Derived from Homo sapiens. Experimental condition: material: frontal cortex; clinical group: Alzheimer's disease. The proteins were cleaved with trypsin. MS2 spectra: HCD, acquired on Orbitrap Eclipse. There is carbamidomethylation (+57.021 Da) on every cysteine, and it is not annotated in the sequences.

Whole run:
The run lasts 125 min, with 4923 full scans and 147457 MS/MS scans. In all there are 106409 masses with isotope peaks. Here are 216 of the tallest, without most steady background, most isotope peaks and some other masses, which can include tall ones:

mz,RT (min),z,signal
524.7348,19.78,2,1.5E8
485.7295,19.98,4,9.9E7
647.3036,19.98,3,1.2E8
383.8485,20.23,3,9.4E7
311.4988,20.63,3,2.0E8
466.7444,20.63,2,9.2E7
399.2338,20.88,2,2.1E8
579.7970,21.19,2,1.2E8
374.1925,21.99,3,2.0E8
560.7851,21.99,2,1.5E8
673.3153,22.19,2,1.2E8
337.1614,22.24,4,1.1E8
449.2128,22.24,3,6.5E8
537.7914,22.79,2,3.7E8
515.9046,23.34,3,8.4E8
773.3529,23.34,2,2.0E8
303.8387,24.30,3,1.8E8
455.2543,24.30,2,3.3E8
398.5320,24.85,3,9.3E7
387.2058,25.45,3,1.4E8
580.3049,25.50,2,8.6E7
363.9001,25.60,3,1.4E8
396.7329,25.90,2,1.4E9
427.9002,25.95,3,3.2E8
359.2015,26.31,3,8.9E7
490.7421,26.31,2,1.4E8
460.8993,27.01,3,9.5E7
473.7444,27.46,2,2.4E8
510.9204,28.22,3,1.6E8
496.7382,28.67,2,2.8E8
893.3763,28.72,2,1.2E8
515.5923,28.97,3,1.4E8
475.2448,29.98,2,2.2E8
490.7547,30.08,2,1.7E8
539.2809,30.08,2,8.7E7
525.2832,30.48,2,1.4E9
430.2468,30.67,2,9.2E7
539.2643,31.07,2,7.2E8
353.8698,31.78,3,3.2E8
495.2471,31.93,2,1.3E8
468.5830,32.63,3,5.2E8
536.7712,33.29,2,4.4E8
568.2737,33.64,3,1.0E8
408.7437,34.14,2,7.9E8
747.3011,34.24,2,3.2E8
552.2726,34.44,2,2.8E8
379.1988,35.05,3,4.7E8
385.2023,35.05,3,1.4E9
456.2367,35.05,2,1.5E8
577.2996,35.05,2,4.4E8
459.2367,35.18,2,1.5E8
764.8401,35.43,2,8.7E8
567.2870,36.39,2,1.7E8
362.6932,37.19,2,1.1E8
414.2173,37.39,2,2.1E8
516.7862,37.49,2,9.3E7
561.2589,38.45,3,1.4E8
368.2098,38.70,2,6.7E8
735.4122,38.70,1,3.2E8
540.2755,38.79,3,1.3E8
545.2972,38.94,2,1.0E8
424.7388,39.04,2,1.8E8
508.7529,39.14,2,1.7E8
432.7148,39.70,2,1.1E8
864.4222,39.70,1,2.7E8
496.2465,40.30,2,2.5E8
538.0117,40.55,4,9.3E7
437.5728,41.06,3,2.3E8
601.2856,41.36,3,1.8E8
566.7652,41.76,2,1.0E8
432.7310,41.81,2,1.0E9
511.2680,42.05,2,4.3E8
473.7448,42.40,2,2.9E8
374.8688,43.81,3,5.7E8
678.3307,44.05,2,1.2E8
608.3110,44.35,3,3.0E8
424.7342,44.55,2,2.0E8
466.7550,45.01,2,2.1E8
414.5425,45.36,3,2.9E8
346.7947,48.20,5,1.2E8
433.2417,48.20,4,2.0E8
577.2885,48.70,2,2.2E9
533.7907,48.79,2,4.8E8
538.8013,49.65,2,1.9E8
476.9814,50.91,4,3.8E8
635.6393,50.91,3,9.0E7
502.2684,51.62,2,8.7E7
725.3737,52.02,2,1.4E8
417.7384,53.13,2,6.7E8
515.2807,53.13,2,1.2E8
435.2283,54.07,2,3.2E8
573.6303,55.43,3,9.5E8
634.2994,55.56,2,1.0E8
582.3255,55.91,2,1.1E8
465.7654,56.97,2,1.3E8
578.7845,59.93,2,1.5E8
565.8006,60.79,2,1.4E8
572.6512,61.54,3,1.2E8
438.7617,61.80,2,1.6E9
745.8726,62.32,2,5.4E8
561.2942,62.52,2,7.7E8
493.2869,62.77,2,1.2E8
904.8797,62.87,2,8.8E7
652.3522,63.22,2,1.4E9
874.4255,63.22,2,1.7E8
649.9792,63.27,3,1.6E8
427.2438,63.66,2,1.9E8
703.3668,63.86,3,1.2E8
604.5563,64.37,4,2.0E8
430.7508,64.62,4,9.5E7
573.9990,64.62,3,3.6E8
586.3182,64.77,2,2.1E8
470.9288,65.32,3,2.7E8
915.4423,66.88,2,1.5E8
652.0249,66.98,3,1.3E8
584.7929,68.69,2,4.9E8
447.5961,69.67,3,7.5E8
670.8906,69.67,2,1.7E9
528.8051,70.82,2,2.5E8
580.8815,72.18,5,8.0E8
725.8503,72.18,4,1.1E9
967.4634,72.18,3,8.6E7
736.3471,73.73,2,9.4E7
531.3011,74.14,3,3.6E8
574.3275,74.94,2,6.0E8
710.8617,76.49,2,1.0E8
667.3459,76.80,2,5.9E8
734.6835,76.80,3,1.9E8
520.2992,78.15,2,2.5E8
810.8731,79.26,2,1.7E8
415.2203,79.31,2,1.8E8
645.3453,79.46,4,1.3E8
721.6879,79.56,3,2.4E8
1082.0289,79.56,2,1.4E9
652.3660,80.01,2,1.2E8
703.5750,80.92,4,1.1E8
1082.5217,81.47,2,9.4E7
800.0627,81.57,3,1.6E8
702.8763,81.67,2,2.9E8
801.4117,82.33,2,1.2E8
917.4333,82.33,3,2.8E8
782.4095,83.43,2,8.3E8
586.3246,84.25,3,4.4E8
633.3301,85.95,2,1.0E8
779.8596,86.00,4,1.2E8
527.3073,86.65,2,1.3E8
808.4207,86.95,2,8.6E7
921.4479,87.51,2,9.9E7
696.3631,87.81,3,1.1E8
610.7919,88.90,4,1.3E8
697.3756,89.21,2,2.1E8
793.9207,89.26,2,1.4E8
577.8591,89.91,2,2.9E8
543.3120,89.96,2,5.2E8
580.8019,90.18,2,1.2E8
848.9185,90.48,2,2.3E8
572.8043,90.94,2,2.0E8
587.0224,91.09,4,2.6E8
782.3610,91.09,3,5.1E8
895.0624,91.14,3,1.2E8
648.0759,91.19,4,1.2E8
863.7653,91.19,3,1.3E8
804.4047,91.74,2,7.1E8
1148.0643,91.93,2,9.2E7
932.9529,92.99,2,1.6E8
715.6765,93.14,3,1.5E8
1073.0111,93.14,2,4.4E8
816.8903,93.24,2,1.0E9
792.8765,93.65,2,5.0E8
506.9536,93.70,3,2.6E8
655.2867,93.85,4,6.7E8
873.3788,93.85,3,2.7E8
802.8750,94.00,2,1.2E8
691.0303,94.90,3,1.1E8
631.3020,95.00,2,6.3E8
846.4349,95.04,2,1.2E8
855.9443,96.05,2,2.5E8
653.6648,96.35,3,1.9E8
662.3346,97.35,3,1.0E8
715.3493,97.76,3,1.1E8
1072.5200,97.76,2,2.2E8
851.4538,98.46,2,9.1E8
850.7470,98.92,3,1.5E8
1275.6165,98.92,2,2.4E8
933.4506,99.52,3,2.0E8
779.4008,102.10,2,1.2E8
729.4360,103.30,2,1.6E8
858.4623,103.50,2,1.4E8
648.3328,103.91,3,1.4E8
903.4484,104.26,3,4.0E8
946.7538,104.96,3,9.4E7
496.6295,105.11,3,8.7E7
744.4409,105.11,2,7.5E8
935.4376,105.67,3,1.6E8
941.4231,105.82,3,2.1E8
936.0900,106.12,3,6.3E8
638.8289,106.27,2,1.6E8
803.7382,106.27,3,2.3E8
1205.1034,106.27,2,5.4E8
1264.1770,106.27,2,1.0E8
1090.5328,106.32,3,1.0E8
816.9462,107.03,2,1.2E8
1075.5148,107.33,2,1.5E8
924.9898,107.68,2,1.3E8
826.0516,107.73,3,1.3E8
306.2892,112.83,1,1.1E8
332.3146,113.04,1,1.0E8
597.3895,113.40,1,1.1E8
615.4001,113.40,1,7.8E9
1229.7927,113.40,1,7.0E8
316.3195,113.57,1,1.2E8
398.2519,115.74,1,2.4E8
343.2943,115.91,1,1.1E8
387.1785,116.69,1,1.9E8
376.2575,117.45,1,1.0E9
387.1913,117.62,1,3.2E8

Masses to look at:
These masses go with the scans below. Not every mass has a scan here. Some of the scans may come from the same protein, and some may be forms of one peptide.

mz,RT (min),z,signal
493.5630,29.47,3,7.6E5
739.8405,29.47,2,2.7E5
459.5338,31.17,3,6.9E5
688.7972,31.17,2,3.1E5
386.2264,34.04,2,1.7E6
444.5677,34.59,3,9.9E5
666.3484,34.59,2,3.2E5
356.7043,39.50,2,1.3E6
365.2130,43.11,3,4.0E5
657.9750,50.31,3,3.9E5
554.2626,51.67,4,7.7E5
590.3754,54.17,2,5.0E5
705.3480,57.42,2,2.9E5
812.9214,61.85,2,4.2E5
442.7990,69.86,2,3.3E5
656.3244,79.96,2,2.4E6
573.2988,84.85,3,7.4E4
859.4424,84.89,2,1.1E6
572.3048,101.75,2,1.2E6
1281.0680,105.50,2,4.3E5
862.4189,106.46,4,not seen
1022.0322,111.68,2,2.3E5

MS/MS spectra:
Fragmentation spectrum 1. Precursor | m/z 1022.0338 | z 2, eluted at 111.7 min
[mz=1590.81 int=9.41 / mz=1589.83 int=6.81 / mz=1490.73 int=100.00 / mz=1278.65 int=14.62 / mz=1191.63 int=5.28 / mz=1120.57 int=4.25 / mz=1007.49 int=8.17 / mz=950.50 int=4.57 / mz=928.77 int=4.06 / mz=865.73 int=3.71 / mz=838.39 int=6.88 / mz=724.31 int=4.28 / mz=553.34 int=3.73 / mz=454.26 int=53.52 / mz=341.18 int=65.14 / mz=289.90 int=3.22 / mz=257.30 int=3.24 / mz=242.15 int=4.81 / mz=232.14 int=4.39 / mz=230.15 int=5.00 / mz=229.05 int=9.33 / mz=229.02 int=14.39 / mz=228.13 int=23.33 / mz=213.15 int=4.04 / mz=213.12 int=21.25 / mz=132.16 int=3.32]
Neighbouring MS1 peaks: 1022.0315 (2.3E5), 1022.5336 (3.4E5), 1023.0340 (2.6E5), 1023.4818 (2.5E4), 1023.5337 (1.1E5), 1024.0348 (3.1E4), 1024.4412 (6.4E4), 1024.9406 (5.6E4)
Assigned peaks: 232.14 y2 +GR, 724.31 y6, 1007.49 y9 +GLL, 1120.57 y10 +L, 1191.63 y11 +A, 1278.65 y12 +S, 1490.73 y14 +PD, 1589.83 y15 +V, 213.12 b2 +(+42.01)-AV, 341.18 b3 +Q, 454.26 b4 +L, 553.34 b5 +V, 228.13 internal VQ, 242.15 internal QL
Candidate sequences:
* (+42.01)-AVQLVPDSALGLLMMTEGR - 99%
From: FERM domain-containing protein 4A (FRMD4A, Q9P2Q2)

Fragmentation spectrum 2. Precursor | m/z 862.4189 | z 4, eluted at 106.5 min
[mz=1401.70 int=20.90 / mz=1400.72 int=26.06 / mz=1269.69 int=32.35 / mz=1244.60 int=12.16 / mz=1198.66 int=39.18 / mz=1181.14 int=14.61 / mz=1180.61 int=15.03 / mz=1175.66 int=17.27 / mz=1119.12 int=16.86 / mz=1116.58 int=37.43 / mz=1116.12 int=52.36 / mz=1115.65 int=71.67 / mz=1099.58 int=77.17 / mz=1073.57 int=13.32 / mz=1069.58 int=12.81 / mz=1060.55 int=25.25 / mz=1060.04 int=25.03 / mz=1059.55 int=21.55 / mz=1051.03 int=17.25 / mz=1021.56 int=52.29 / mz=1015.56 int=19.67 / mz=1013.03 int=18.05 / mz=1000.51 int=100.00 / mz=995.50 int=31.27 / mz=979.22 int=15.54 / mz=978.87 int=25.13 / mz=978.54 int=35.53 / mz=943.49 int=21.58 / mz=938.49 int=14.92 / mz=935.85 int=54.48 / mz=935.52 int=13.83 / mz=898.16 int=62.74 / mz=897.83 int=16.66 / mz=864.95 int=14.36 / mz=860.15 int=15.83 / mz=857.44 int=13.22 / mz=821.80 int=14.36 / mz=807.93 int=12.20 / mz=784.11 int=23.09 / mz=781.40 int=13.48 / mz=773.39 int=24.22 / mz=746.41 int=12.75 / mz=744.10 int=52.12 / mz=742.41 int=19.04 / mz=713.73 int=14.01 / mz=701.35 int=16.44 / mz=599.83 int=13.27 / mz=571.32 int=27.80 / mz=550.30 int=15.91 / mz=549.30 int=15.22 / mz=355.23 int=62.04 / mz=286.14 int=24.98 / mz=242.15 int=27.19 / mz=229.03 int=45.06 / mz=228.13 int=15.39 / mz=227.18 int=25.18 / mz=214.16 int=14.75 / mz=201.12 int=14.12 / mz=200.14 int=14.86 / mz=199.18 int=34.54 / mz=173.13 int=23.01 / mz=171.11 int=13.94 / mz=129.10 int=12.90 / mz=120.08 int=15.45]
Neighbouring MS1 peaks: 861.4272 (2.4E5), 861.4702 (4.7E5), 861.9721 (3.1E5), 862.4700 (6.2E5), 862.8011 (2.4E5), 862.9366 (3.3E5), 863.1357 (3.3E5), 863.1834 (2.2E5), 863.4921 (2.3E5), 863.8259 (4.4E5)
Assigned peaks: none
Candidate sequences: no peptide assigned

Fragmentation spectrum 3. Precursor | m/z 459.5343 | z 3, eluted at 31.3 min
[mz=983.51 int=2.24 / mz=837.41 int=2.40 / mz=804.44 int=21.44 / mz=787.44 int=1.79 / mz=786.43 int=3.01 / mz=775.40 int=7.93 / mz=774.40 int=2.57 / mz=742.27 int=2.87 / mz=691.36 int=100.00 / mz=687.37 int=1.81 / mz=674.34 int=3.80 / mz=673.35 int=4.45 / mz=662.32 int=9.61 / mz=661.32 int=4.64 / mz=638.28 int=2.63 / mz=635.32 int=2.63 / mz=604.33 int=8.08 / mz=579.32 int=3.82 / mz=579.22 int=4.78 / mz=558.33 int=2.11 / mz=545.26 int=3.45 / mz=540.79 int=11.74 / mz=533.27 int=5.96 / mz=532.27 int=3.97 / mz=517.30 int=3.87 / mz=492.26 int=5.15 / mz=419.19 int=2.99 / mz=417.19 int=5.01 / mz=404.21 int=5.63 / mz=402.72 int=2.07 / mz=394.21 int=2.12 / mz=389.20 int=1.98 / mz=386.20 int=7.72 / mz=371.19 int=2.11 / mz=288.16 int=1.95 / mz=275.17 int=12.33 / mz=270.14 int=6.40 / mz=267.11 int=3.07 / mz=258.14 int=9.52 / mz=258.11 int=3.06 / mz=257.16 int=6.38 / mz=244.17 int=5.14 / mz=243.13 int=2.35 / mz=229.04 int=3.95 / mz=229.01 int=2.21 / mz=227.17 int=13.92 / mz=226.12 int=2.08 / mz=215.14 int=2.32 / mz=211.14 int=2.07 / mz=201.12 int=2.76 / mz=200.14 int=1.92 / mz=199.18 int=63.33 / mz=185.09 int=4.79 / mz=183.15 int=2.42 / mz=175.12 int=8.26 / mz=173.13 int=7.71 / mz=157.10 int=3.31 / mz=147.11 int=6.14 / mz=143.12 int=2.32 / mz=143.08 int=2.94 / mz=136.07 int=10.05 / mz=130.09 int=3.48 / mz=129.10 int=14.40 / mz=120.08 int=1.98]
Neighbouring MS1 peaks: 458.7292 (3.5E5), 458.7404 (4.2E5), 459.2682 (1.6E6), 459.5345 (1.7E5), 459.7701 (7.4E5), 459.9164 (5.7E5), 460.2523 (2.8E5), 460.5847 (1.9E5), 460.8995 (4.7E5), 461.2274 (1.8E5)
Assigned peaks: 175.12 y1 +R, 419.19 y3 +ED, 579.22 y4 +C, 742.27 y5 +Y, 267.11 b2 +EH, 635.32 b6, 136.07 Y immonium
Candidate sequences:
* EHPSLAYCEDR - 90%
From: FERM domain-containing protein 4A (FRMD4A, Q9P2Q2) (or a close relative)
Apparently also in the isolation window: IISSIEQK/2 at m/z 459.27, with 147.11 y1, 227.17 b2, 275.17 y2, 404.21 y3, 517.30 y4, 691.36 y6, 804.44 y7

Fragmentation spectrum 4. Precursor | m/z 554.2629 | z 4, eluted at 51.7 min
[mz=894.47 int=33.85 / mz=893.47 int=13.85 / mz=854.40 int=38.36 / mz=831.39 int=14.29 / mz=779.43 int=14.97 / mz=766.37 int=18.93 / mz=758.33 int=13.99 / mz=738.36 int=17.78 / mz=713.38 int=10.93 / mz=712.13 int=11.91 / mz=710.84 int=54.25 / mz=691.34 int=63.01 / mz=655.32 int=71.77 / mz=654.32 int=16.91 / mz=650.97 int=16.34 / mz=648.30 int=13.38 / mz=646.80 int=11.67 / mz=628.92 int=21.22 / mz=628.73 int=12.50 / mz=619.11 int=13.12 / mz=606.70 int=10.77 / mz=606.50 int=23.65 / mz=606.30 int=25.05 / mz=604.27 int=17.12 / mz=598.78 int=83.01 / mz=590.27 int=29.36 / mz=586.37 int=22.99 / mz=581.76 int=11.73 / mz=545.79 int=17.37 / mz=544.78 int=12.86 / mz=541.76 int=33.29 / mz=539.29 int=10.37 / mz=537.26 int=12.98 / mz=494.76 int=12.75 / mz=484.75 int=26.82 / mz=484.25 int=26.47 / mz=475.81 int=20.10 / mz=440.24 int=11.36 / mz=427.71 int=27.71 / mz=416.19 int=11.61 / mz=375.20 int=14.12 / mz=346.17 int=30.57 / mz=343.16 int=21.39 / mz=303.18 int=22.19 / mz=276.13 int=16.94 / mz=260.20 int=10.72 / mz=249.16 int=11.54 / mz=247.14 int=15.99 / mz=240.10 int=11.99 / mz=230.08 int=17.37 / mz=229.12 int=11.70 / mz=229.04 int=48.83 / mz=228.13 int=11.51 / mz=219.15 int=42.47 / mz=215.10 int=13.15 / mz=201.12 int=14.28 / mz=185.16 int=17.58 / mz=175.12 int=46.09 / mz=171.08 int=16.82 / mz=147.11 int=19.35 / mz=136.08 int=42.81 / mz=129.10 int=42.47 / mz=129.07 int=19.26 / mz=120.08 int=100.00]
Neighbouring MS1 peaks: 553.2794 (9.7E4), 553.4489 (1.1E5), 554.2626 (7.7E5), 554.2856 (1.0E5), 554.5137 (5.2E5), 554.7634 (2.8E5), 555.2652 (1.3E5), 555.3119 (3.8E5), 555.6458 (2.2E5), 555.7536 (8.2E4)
Assigned peaks: 175.12 y1 +R, 303.18 y2 +Q, 440.24 y3 +H, 691.34 y5 +HN, 346.17 y5(2+), 854.40 y6 +Y, 427.71 y6(2+), 484.25 y7(2+) +L, 541.76 y8(2+) +D, 598.78 y9(2+) +N, 655.32 y10(2+) +L, 247.14 b2 +VF, 375.20 b3 +Q, 648.30 b6 +GTD, 537.26 y4-NH3, 590.27 y9-NH3(2+), 646.80 y10-NH3(2+), 710.84 y11-NH3(2+), 219.15 a2, 201.12 internal DL-CO, 228.13 internal LN, 229.12 internal DL, 230.08 internal ND, 276.13 internal FQ, 343.16 internal LND, 120.08 F immonium, 136.08 Y immonium, 484.75 y7(2+) iso1
Candidate sequences:
* VFQGTDEQLNDLYHNHQR - 99%
From: DNA repair protein RAD50 (RAD50, Q92878)

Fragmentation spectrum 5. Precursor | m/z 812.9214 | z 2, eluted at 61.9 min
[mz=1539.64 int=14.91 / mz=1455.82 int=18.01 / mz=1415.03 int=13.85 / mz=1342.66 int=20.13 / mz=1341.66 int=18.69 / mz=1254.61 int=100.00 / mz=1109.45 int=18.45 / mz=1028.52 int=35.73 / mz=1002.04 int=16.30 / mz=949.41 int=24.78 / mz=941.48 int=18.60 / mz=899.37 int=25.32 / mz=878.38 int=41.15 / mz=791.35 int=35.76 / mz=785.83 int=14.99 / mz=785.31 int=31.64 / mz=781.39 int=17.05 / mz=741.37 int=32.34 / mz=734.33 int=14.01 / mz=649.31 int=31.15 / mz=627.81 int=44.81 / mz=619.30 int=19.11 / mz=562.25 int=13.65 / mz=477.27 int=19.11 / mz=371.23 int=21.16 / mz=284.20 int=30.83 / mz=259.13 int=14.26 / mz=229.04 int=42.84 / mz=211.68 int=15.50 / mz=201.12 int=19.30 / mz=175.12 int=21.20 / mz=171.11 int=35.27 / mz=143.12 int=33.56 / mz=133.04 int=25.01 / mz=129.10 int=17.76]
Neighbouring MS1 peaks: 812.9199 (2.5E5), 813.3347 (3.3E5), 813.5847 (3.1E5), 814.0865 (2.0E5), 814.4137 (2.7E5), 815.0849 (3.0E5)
Assigned peaks: 477.27 y5, 741.37 y7 +YT, 941.48 y9 +SI, 1028.52 y10 +S, 1254.61 y12 +PE, 627.81 y12(2+), 1341.66 y13 +S, 171.11 b2 +AV, 284.20 b3 +L, 371.23 b4 +S, 129.10 y1-H2O, 201.12 y2-NH3, 619.30 y12-NH3(2+), 143.12 a2, 1342.66 y13 iso1
Candidate sequences:
* AVLSPESSIYTTASAK - 90%
From: Potassium voltage-gated channel subfamily B member 1 (KCNB1, Q14721)

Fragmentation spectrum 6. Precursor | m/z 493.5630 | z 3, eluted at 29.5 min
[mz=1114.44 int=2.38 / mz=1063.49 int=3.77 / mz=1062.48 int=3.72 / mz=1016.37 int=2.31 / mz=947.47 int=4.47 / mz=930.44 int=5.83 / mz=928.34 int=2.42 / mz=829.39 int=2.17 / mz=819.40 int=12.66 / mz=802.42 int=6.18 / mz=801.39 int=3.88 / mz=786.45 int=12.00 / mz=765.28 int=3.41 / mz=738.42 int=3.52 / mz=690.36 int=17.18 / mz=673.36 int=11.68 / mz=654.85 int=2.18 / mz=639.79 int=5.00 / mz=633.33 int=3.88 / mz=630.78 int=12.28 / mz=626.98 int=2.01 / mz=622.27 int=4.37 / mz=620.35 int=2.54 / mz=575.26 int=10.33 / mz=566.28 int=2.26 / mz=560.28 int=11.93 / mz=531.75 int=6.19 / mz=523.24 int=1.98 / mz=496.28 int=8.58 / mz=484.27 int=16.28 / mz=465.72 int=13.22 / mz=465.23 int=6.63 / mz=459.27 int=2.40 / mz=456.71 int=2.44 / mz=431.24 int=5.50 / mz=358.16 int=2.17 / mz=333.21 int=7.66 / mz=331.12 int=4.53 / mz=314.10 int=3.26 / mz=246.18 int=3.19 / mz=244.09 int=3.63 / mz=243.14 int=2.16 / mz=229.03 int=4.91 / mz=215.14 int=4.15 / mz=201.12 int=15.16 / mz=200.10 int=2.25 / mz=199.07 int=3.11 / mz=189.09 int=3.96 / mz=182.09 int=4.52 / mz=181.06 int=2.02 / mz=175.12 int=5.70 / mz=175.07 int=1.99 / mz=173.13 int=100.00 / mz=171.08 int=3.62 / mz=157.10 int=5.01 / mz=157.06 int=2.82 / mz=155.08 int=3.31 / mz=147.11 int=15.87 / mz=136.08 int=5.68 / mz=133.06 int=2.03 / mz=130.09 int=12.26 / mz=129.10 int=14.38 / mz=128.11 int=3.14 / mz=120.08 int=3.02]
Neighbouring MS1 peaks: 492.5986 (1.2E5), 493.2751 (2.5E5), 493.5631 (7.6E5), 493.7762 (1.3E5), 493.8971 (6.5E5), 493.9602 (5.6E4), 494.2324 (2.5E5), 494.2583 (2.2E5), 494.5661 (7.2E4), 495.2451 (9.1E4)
Assigned peaks: 147.11 y1 +K, 246.18 y2 +V, 333.21 y3 +S, 496.28 y4 +Y, 633.33 y5 +H, 690.36 y6 +G, 819.40 y7 +E, 1062.48 y9 +DQ, 531.75 y9(2+), 575.26 y10(2+) +S, 639.79 y11(2+) +E, 201.12 b2 +SL, 129.10 y1-H2O, 130.09 y1-NH3, 801.39 y7-H2O, 930.44 y8-NH3, 465.23 y8-H2O(2+), 465.72 y8-NH3(2+), 630.78 y11-H2O(2+), 173.13 a2, 215.14 internal LE-CO, 243.14 internal LE, 244.09 internal DQ, 331.12 internal SDQ, 136.08 Y immonium
Candidate sequences:
* SLESDQEGHYSVK - 99%
From: FERM domain-containing protein 4A (FRMD4A, Q9P2Q2)
Apparently also in the isolation window: QALLEQQR/2 at m/z 493.27, with 175.12 y1, 200.10 b2, 431.24 y3, 560.28 y4, 673.36 y5, 786.45 y6

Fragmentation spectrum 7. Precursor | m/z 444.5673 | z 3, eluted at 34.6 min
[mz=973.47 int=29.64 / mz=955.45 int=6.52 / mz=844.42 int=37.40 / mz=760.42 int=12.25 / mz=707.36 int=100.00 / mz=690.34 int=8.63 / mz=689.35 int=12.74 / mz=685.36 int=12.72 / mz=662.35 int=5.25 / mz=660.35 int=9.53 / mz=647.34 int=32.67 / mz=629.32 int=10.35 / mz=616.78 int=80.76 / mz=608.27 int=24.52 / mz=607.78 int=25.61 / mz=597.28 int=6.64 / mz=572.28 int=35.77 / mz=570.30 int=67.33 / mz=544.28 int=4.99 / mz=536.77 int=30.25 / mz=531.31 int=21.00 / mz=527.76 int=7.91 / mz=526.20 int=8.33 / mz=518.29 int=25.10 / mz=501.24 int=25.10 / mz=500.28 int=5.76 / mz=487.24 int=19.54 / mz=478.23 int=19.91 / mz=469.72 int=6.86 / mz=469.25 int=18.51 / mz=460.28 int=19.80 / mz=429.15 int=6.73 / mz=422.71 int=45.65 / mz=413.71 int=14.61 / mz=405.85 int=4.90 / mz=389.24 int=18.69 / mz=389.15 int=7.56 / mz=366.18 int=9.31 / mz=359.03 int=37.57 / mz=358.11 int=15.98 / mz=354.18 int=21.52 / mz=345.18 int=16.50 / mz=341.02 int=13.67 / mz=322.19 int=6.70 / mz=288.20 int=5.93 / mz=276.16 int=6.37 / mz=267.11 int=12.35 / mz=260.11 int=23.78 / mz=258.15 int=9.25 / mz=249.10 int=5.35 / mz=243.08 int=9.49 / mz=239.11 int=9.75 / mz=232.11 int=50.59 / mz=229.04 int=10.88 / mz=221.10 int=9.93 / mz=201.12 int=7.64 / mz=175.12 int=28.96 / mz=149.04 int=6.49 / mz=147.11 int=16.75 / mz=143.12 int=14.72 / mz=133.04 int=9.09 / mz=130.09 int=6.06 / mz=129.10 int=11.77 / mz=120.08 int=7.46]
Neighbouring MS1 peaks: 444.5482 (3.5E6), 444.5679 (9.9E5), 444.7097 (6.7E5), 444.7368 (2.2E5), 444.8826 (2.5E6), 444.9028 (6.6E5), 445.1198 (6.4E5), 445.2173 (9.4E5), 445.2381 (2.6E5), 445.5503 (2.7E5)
Assigned peaks: 175.12 y1 +R, 288.20 y2 +L, 389.24 y3 +T, 518.29 y4 +E, 647.34 y5 +E, 760.42 y6 +L, 501.24 b4, 572.28 b5 +A, 685.36 b6 +L, 500.28 y4-H2O, 629.32 y5-H2O, 354.18 b3-H2O, 544.28 a5
Candidate sequences:
* SRQEALEETLR - 99%
From: FERM domain-containing protein 4A (FRMD4A, Q9P2Q2)
Apparently also in the isolation window: VCVEHHTFFR/3 at m/z 444.55, with 260.11 b2, 322.19 y2, 570.30 y4, 707.36 y5, 844.42 y6, 973.47 y7

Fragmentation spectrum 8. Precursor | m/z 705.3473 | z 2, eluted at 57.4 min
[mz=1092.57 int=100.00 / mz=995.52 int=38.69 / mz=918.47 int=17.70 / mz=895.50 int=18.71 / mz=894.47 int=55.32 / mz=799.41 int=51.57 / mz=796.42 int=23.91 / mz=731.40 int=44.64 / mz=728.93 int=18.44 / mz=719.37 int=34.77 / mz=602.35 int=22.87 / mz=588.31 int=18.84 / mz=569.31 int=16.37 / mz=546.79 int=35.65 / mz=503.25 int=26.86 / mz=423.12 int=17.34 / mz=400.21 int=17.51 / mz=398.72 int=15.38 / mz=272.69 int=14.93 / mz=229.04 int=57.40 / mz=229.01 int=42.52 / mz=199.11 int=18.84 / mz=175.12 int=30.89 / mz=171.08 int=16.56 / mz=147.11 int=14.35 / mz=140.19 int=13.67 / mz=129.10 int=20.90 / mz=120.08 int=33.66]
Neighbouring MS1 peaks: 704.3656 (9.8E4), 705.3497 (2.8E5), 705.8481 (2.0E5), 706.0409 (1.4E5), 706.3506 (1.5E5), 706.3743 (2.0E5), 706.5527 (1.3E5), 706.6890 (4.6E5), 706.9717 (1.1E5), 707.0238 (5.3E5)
Assigned peaks: 175.12 y1 +R, 602.35 y5, 731.40 y6 +E, 894.47 y7 +Y, 995.52 y8 +T, 1092.57 y9 +P, 546.79 y9(2+), 588.31 y10-H2O(2+), 199.11 internal TP
Candidate sequences:
* ESTPTYENSLLR - 99%
From: Isoform 4 of Connector enhancer of kinase suppressor of ras 2 (CNKSR2, Q8WXI2-5)

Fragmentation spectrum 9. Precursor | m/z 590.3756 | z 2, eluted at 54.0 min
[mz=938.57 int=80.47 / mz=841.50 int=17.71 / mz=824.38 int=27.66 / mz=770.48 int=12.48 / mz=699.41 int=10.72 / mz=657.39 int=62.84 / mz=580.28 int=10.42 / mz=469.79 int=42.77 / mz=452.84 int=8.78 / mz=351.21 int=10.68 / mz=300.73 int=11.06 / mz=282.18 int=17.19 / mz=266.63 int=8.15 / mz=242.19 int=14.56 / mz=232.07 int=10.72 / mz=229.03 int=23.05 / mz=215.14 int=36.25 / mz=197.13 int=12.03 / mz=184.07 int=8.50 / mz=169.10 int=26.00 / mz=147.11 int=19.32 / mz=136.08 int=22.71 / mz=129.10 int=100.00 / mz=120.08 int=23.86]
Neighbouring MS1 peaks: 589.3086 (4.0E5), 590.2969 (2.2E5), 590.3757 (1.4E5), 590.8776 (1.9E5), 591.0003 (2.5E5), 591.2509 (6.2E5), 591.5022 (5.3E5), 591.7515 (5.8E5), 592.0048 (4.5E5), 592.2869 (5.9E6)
Assigned peaks: 147.11 y1 +K, 657.39 y6, 770.48 y7 +L, 841.50 y8 +A, 938.57 y9 +P, 469.79 y9(2+), 242.19 b2 +KL, 129.10 y1-H2O, 169.10 internal PA, 282.18 internal LPA
Candidate sequences:
* KLPALPTQALK - 99%
From: FERM domain-containing protein 4A (FRMD4A, Q9P2Q2)

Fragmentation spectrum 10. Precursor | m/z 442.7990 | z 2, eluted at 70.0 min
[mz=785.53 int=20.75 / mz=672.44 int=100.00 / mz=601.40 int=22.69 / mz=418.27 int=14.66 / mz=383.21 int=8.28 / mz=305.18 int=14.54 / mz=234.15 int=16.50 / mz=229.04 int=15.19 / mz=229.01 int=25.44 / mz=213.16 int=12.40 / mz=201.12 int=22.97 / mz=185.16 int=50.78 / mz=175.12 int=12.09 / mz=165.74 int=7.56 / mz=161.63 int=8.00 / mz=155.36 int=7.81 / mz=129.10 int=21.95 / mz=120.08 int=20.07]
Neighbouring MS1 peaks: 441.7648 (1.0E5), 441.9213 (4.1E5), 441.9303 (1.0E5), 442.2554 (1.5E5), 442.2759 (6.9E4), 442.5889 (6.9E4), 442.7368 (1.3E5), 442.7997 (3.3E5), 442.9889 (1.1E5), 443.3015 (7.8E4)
Assigned peaks: 175.12 y1 +R, 601.40 y5, 672.44 y6 +A, 785.53 y7 +L, 213.16 b2 +VL, 185.16 a2, 201.12 internal SL
Candidate sequences:
* VLASLIIR - 85%
From: DNA repair protein RAD50 (RAD50, Q92878)

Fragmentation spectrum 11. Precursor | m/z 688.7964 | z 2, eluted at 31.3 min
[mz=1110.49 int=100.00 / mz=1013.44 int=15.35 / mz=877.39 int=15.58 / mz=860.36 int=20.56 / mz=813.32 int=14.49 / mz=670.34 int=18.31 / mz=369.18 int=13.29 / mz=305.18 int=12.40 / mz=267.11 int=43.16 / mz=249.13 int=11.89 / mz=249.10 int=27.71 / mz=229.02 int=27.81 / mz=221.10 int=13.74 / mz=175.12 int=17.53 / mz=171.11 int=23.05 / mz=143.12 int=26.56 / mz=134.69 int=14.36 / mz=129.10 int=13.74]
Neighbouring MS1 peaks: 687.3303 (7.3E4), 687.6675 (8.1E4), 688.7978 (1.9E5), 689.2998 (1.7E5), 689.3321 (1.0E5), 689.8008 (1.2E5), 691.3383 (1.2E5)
Assigned peaks: 175.12 y1 +R, 813.32 y6, 1013.44 y8 +SL, 1110.49 y9 +P, 267.11 b2 +EH, 249.10 b2-H2O
Candidate sequences:
* EHPSLAYCEDR - 90%
From: FERM domain-containing protein 4A (FRMD4A, Q9P2Q2) (or a close relative)

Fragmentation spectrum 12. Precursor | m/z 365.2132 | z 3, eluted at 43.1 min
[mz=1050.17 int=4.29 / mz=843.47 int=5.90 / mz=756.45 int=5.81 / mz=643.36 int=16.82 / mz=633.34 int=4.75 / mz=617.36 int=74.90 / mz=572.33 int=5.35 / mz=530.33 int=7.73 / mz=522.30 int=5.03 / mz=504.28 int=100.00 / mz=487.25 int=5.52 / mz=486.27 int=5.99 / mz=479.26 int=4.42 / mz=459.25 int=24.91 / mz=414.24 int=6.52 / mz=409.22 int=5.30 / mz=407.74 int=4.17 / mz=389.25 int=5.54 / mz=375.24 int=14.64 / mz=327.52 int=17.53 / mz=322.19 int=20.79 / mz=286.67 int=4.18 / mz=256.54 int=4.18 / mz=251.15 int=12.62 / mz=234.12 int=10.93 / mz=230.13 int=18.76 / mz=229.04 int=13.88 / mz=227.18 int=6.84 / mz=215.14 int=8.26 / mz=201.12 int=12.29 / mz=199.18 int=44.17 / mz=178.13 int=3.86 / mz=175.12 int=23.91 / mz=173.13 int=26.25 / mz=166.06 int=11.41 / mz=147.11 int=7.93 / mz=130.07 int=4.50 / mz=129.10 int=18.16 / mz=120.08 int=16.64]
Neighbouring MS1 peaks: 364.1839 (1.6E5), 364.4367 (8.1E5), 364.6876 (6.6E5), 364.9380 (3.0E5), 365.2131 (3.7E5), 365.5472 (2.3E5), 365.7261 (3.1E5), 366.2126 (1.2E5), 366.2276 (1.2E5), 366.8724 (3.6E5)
Assigned peaks: 175.12 y1 +R, 322.19 y2 +F, 459.25 y3 +H, 230.13 y3(2+), 572.33 y4 +L, 286.67 y4(2+), 643.36 y5 +A, 756.45 y6 +L, 327.52 y8(3+) +HS, 251.15 b2 +LH, 522.30 b5 +SLA, 409.22 internal HSLA, 120.08 F immonium
Candidate sequences:
* LHSLALHFR - 99%
From: FERM domain-containing protein 4A (FRMD4A, Q9P2Q2)

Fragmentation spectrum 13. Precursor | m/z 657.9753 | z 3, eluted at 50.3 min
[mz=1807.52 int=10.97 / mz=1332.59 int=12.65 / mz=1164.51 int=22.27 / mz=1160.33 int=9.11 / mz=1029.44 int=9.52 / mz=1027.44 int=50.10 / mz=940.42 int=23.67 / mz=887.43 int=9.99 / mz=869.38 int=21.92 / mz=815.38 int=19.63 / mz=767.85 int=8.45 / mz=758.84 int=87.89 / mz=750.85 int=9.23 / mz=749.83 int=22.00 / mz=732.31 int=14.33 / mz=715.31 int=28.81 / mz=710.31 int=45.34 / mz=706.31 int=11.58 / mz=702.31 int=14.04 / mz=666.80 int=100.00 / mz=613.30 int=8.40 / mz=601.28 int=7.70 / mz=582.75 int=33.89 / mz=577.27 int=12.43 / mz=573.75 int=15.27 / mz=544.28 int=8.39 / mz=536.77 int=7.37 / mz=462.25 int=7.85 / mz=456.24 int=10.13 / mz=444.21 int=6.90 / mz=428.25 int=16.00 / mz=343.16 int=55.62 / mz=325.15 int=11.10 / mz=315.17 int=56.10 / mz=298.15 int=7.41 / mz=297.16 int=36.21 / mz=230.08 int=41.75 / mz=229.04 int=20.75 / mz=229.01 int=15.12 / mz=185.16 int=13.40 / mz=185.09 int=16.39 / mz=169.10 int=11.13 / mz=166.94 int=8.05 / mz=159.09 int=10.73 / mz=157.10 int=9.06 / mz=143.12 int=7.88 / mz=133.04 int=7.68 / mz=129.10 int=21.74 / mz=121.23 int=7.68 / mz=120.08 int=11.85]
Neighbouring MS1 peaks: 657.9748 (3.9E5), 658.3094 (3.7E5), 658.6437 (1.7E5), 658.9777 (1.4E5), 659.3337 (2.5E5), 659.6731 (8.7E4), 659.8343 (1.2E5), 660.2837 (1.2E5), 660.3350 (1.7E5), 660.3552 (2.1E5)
Assigned peaks: 732.31 y5, 869.38 y6 +H, 940.42 y7 +A, 1027.44 y8 +S, 1164.51 y9 +H, 582.75 y9(2+), 1332.59 y11 +PA, 666.80 y11(2+), 710.31 y12(2+) +S, 758.84 y13(2+) +P, 815.38 y14(2+) +I, 230.08 b3 +GN(+0.98)G, 343.16 b4 +L, 456.24 b5 +I, 573.75 y9-H2O(2+), 749.83 y13-H2O(2+), 325.15 b4-H2O, 315.17 a4, 428.25 a5, 157.10 internal PS-CO, 169.10 internal PA, 185.09 internal PS, 577.27 internal PSPAHS, 601.28 internal PAHSAH, 120.08 F immonium, 133.04 C(cam) immonium
Candidate sequences:
* GN(+0.98)GLIPSPAHSAHCSFYR - 95%
From: Serine/threonine-protein kinase DCLK2 (DCLK2, Q8N568)

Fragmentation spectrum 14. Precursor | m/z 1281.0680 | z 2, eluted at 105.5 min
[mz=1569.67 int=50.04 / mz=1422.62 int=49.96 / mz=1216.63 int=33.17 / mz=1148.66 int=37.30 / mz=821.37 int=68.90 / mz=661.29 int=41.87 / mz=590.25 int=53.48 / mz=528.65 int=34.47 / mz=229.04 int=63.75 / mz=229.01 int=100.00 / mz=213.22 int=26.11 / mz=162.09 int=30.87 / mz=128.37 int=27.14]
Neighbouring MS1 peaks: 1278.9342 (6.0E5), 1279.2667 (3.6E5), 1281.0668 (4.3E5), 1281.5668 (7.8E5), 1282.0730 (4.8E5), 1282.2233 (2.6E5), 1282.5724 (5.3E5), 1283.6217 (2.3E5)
Assigned peaks: 590.25 y5, 661.29 y6 +A, 1422.62 y13, 1569.67 y14 +F
Candidate sequences:
* QVTCLQDFFGDDDVFIACGPEK - 60%
From: Serine/threonine-protein kinase DCLK2 (DCLK2, Q8N568), if the peptide is right

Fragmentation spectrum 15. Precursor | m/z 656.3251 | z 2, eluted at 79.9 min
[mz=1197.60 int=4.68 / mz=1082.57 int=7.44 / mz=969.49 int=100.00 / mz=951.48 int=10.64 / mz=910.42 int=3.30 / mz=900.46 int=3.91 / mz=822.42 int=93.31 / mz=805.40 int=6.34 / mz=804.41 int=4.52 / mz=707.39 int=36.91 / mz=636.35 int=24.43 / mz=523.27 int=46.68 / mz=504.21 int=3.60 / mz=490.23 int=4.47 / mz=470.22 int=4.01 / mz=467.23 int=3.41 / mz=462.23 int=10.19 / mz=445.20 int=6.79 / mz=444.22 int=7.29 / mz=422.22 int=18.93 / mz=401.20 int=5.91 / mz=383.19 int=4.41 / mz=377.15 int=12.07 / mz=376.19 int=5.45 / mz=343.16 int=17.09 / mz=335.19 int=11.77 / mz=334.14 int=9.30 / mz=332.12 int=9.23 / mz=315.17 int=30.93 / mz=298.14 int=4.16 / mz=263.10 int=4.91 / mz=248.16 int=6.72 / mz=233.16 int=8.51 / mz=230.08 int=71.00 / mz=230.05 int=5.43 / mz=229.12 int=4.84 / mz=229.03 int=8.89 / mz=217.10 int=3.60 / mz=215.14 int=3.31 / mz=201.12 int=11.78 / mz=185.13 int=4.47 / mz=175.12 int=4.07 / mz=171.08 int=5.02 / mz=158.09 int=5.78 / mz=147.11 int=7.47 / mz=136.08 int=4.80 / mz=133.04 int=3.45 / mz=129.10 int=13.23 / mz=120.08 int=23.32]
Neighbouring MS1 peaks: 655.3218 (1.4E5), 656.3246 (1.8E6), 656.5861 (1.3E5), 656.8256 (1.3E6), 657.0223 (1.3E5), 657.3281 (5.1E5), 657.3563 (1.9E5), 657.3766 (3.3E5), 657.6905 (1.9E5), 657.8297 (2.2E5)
Assigned peaks: 147.11 y1 +K, 248.16 y2 +T, 335.19 y3 +S, 422.22 y4 +S, 523.27 y5 +T, 636.35 y6 +I, 707.39 y7 +A, 822.42 y8 +D, 969.49 y9 +F, 1082.57 y10 +L, 1197.60 y11 +D, 230.08 b3 +GGD, 343.16 b4 +L, 490.23 b5 +F, 129.10 y1-H2O, 804.41 y8-H2O, 951.48 y9-H2O, 315.17 a4, 462.23 a5, 185.13 internal AI, 201.12 internal DL-CO, 215.14 internal IT, 229.12 internal DL, 263.10 internal FD, 334.14 internal FDA, 376.19 internal DLF, 401.20 internal DAIT, 120.08 F immonium
Candidate sequences:
* GGDLFDAITSSTK - 99%
From: Serine/threonine-protein kinase DCLK2 (DCLK2, Q8N568)

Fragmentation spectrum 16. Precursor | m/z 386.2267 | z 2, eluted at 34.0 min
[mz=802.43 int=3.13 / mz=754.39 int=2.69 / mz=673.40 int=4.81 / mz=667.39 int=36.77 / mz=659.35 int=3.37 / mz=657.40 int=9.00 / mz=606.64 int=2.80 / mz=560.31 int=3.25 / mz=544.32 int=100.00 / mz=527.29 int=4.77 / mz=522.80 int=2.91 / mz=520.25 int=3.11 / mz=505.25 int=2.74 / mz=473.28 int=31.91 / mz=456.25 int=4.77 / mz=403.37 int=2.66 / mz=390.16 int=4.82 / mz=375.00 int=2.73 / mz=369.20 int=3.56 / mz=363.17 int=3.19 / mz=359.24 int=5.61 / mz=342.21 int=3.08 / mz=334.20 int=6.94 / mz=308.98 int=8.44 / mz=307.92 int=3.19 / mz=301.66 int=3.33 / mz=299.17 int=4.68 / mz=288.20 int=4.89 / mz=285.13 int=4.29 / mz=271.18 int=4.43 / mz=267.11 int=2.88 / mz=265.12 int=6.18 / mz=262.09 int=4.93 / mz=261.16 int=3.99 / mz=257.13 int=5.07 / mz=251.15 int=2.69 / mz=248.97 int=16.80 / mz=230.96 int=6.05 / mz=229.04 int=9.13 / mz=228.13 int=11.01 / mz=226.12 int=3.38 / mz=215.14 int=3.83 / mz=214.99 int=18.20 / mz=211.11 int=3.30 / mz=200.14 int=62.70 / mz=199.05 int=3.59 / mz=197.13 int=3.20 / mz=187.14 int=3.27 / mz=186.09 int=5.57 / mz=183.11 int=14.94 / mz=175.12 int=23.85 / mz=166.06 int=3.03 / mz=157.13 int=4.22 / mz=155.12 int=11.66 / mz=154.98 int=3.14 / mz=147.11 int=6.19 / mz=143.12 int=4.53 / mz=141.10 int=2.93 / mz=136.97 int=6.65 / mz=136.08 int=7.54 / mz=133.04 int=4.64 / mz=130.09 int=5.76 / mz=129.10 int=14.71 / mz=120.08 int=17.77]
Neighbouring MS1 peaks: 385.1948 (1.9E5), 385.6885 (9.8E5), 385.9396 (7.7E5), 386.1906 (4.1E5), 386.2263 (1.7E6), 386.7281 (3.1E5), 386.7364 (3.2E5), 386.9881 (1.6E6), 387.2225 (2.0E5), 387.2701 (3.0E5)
Assigned peaks: 175.12 y1 +R, 288.20 y2 +L, 359.24 y3 +A, 473.28 y4 +N, 544.32 y5 +A, 657.40 y6 +L, 228.13 b2 +NL, 299.17 b3 +A, 342.21 y3-NH3, 456.25 y4-NH3, 527.29 y5-NH3, 211.11 b2-NH3, 200.14 a2, 271.18 a3, 186.09 internal AN, 257.13 internal ANA
Candidate sequences:
* NLANALR - 99%
From: Serine/threonine-protein kinase DCLK2 (DCLK2, Q8N568)

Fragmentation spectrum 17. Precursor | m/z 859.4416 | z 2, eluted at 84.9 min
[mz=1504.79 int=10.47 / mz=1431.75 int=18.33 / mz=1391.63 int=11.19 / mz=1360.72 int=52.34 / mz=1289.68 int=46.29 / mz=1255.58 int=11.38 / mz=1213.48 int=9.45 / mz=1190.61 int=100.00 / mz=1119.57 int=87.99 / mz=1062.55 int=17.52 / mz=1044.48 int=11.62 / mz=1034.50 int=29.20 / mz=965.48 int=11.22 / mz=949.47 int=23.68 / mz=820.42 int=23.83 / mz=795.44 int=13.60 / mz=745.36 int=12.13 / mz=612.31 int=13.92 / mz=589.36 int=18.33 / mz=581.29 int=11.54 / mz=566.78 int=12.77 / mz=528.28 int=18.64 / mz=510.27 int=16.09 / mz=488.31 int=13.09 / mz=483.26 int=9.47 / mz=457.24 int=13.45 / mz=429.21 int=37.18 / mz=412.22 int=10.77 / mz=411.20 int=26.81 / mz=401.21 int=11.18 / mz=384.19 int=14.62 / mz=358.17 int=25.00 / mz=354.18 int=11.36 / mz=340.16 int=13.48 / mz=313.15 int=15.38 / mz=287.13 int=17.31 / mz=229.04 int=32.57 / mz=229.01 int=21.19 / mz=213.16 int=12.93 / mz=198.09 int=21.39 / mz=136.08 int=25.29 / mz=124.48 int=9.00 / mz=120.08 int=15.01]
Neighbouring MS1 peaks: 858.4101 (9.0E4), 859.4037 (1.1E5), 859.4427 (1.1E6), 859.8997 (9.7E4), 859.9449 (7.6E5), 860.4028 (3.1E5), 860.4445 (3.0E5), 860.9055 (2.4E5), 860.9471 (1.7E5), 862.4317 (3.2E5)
Assigned peaks: 488.31 y4, 589.36 y5 +T, 820.42 y7 +CA, 949.47 y8 +E, 1062.55 y9 +L, 1119.57 y10 +G, 1190.61 y11 +A, 1289.68 y12 +V, 1360.72 y13 +A, 1431.75 y14 +A, 287.13 b4, 358.17 b5 +A, 429.21 b6 +A, 528.28 b7 +V, 198.09 b3-H2O, 340.16 b5-H2O, 411.20 b6-H2O, 510.27 b7-H2O, 401.21 a6
Candidate sequences:
* GSAAAAVAGLECATLLDK - 99%
From: Potassium voltage-gated channel subfamily B member 1 (KCNB1, Q14721)

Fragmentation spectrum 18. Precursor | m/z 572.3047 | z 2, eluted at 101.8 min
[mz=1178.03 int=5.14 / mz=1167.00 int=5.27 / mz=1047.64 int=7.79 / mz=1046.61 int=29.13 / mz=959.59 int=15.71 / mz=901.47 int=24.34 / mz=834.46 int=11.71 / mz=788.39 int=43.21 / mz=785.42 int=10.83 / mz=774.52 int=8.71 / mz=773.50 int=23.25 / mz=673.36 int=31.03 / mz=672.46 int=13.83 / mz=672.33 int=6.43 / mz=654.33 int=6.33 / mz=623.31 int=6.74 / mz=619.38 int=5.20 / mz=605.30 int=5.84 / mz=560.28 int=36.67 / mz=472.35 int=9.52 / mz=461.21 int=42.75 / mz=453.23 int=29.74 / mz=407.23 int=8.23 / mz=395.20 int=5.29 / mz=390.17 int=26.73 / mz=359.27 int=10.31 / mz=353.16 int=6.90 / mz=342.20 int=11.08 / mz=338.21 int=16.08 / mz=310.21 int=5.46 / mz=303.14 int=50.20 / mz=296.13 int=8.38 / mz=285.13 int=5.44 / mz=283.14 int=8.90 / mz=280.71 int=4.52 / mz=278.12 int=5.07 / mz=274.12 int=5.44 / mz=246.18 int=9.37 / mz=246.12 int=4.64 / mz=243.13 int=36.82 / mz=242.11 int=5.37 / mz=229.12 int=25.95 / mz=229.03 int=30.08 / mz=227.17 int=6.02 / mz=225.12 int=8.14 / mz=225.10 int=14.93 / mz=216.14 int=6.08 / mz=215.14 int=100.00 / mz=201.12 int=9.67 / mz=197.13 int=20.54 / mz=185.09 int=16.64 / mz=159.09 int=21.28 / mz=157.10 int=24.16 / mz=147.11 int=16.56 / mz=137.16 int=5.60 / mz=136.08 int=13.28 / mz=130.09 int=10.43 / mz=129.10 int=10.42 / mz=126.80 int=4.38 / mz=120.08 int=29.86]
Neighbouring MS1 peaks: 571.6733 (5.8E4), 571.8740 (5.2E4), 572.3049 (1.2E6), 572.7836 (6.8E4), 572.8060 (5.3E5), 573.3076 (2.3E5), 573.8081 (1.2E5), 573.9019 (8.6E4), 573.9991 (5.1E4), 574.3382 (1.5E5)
Assigned peaks: 303.14 y2 +HF, 390.17 y3 +S, 461.21 y4 +A, 560.28 y5 +V, 673.36 y6 +L, 788.39 y7 +D, 901.47 y8 +L, 243.13 b2 +EL, 285.13 y2-H2O, 225.12 b2-H2O, 338.21 b3-H2O, 453.23 b4-H2O, 215.14 a2, 201.12 internal LD-CO, 225.10 internal SH, 227.17 internal LL, 229.12 internal LD, 278.12 internal ASH-H2O, 296.13 internal ASH, 395.20 internal VASH, 120.08 F immonium, 216.14 a2 iso1
Candidate sequences:
* ELLDLVASHF - 99%
From: FERM domain-containing protein 4A (FRMD4A, Q9P2Q2) (or a close relative)

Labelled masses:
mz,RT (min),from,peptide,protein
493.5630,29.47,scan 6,SLESDQEGHYSVK,FRMD4A
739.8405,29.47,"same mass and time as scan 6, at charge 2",SLESDQEGHYSVK,FRMD4A
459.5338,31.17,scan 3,EHPSLAYCEDR,FRMD4A (or a close relative)
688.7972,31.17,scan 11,EHPSLAYCEDR,FRMD4A (or a close relative)
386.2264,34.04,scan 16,NLANALR,DCLK2
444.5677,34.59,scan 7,SRQEALEETLR,FRMD4A
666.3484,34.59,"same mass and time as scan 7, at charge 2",SRQEALEETLR,FRMD4A
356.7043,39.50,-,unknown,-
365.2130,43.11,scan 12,LHSLALHFR,FRMD4A
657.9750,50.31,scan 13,GN(+0.98)GLIPSPAHSAHCSFYR,DCLK2
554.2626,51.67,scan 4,VFQGTDEQLNDLYHNHQR,RAD50
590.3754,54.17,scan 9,KLPALPTQALK,FRMD4A
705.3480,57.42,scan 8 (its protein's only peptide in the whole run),ESTPTYENSLLR,CNKSR2 (rests on one peptide)
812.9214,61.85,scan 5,AVLSPESSIYTTASAK,KCNB1
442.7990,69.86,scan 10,VLASLIIR,RAD50
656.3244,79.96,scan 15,GGDLFDAITSSTK,DCLK2
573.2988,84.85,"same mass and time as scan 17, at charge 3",GSAAAAVAGLECATLLDK,KCNB1
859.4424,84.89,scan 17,GSAAAAVAGLECATLLDK,KCNB1
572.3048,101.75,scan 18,ELLDLVASHF,FRMD4A (or a close relative)
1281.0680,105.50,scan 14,QVTCLQDFFGDDDVFIACGPEK (uncertain),"DCLK2, if the peptide is right"
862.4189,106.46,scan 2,unknown,-
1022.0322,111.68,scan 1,(+42.01)-AVQLVPDSALGLLMMTEGR,FRMD4A

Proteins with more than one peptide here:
- Scans 1, 3, 6, 7, 9, 11, 12 and 18: 7 peptides of FERM domain-containing protein 4A (FRMD4A, Q9P2Q2). These scans cover residues 2-20, 44-53, 165-186, 393-403, 698-706 and 852-864 of its 1039 residues. 2 of the peptides could also come from a close relative.
- Scans 4 and 10: 2 peptides of DNA repair protein RAD50 (RAD50, Q92878). These scans cover residues 296-313 and 1207-1214 of its 1312 residues.
- Scans 5 and 17: 2 peptides of Potassium voltage-gated channel subfamily B member 1 (KCNB1, Q14721). These scans cover residues 699-732 of its 858 residues.
- Scans 13, 15 and 16: 3 peptides of Serine/threonine-protein kinase DCLK2 (DCLK2, Q8N568). These scans cover residues 41-58, 474-486 and 498-504 of its 766 residues. Scan 14 may belong here too.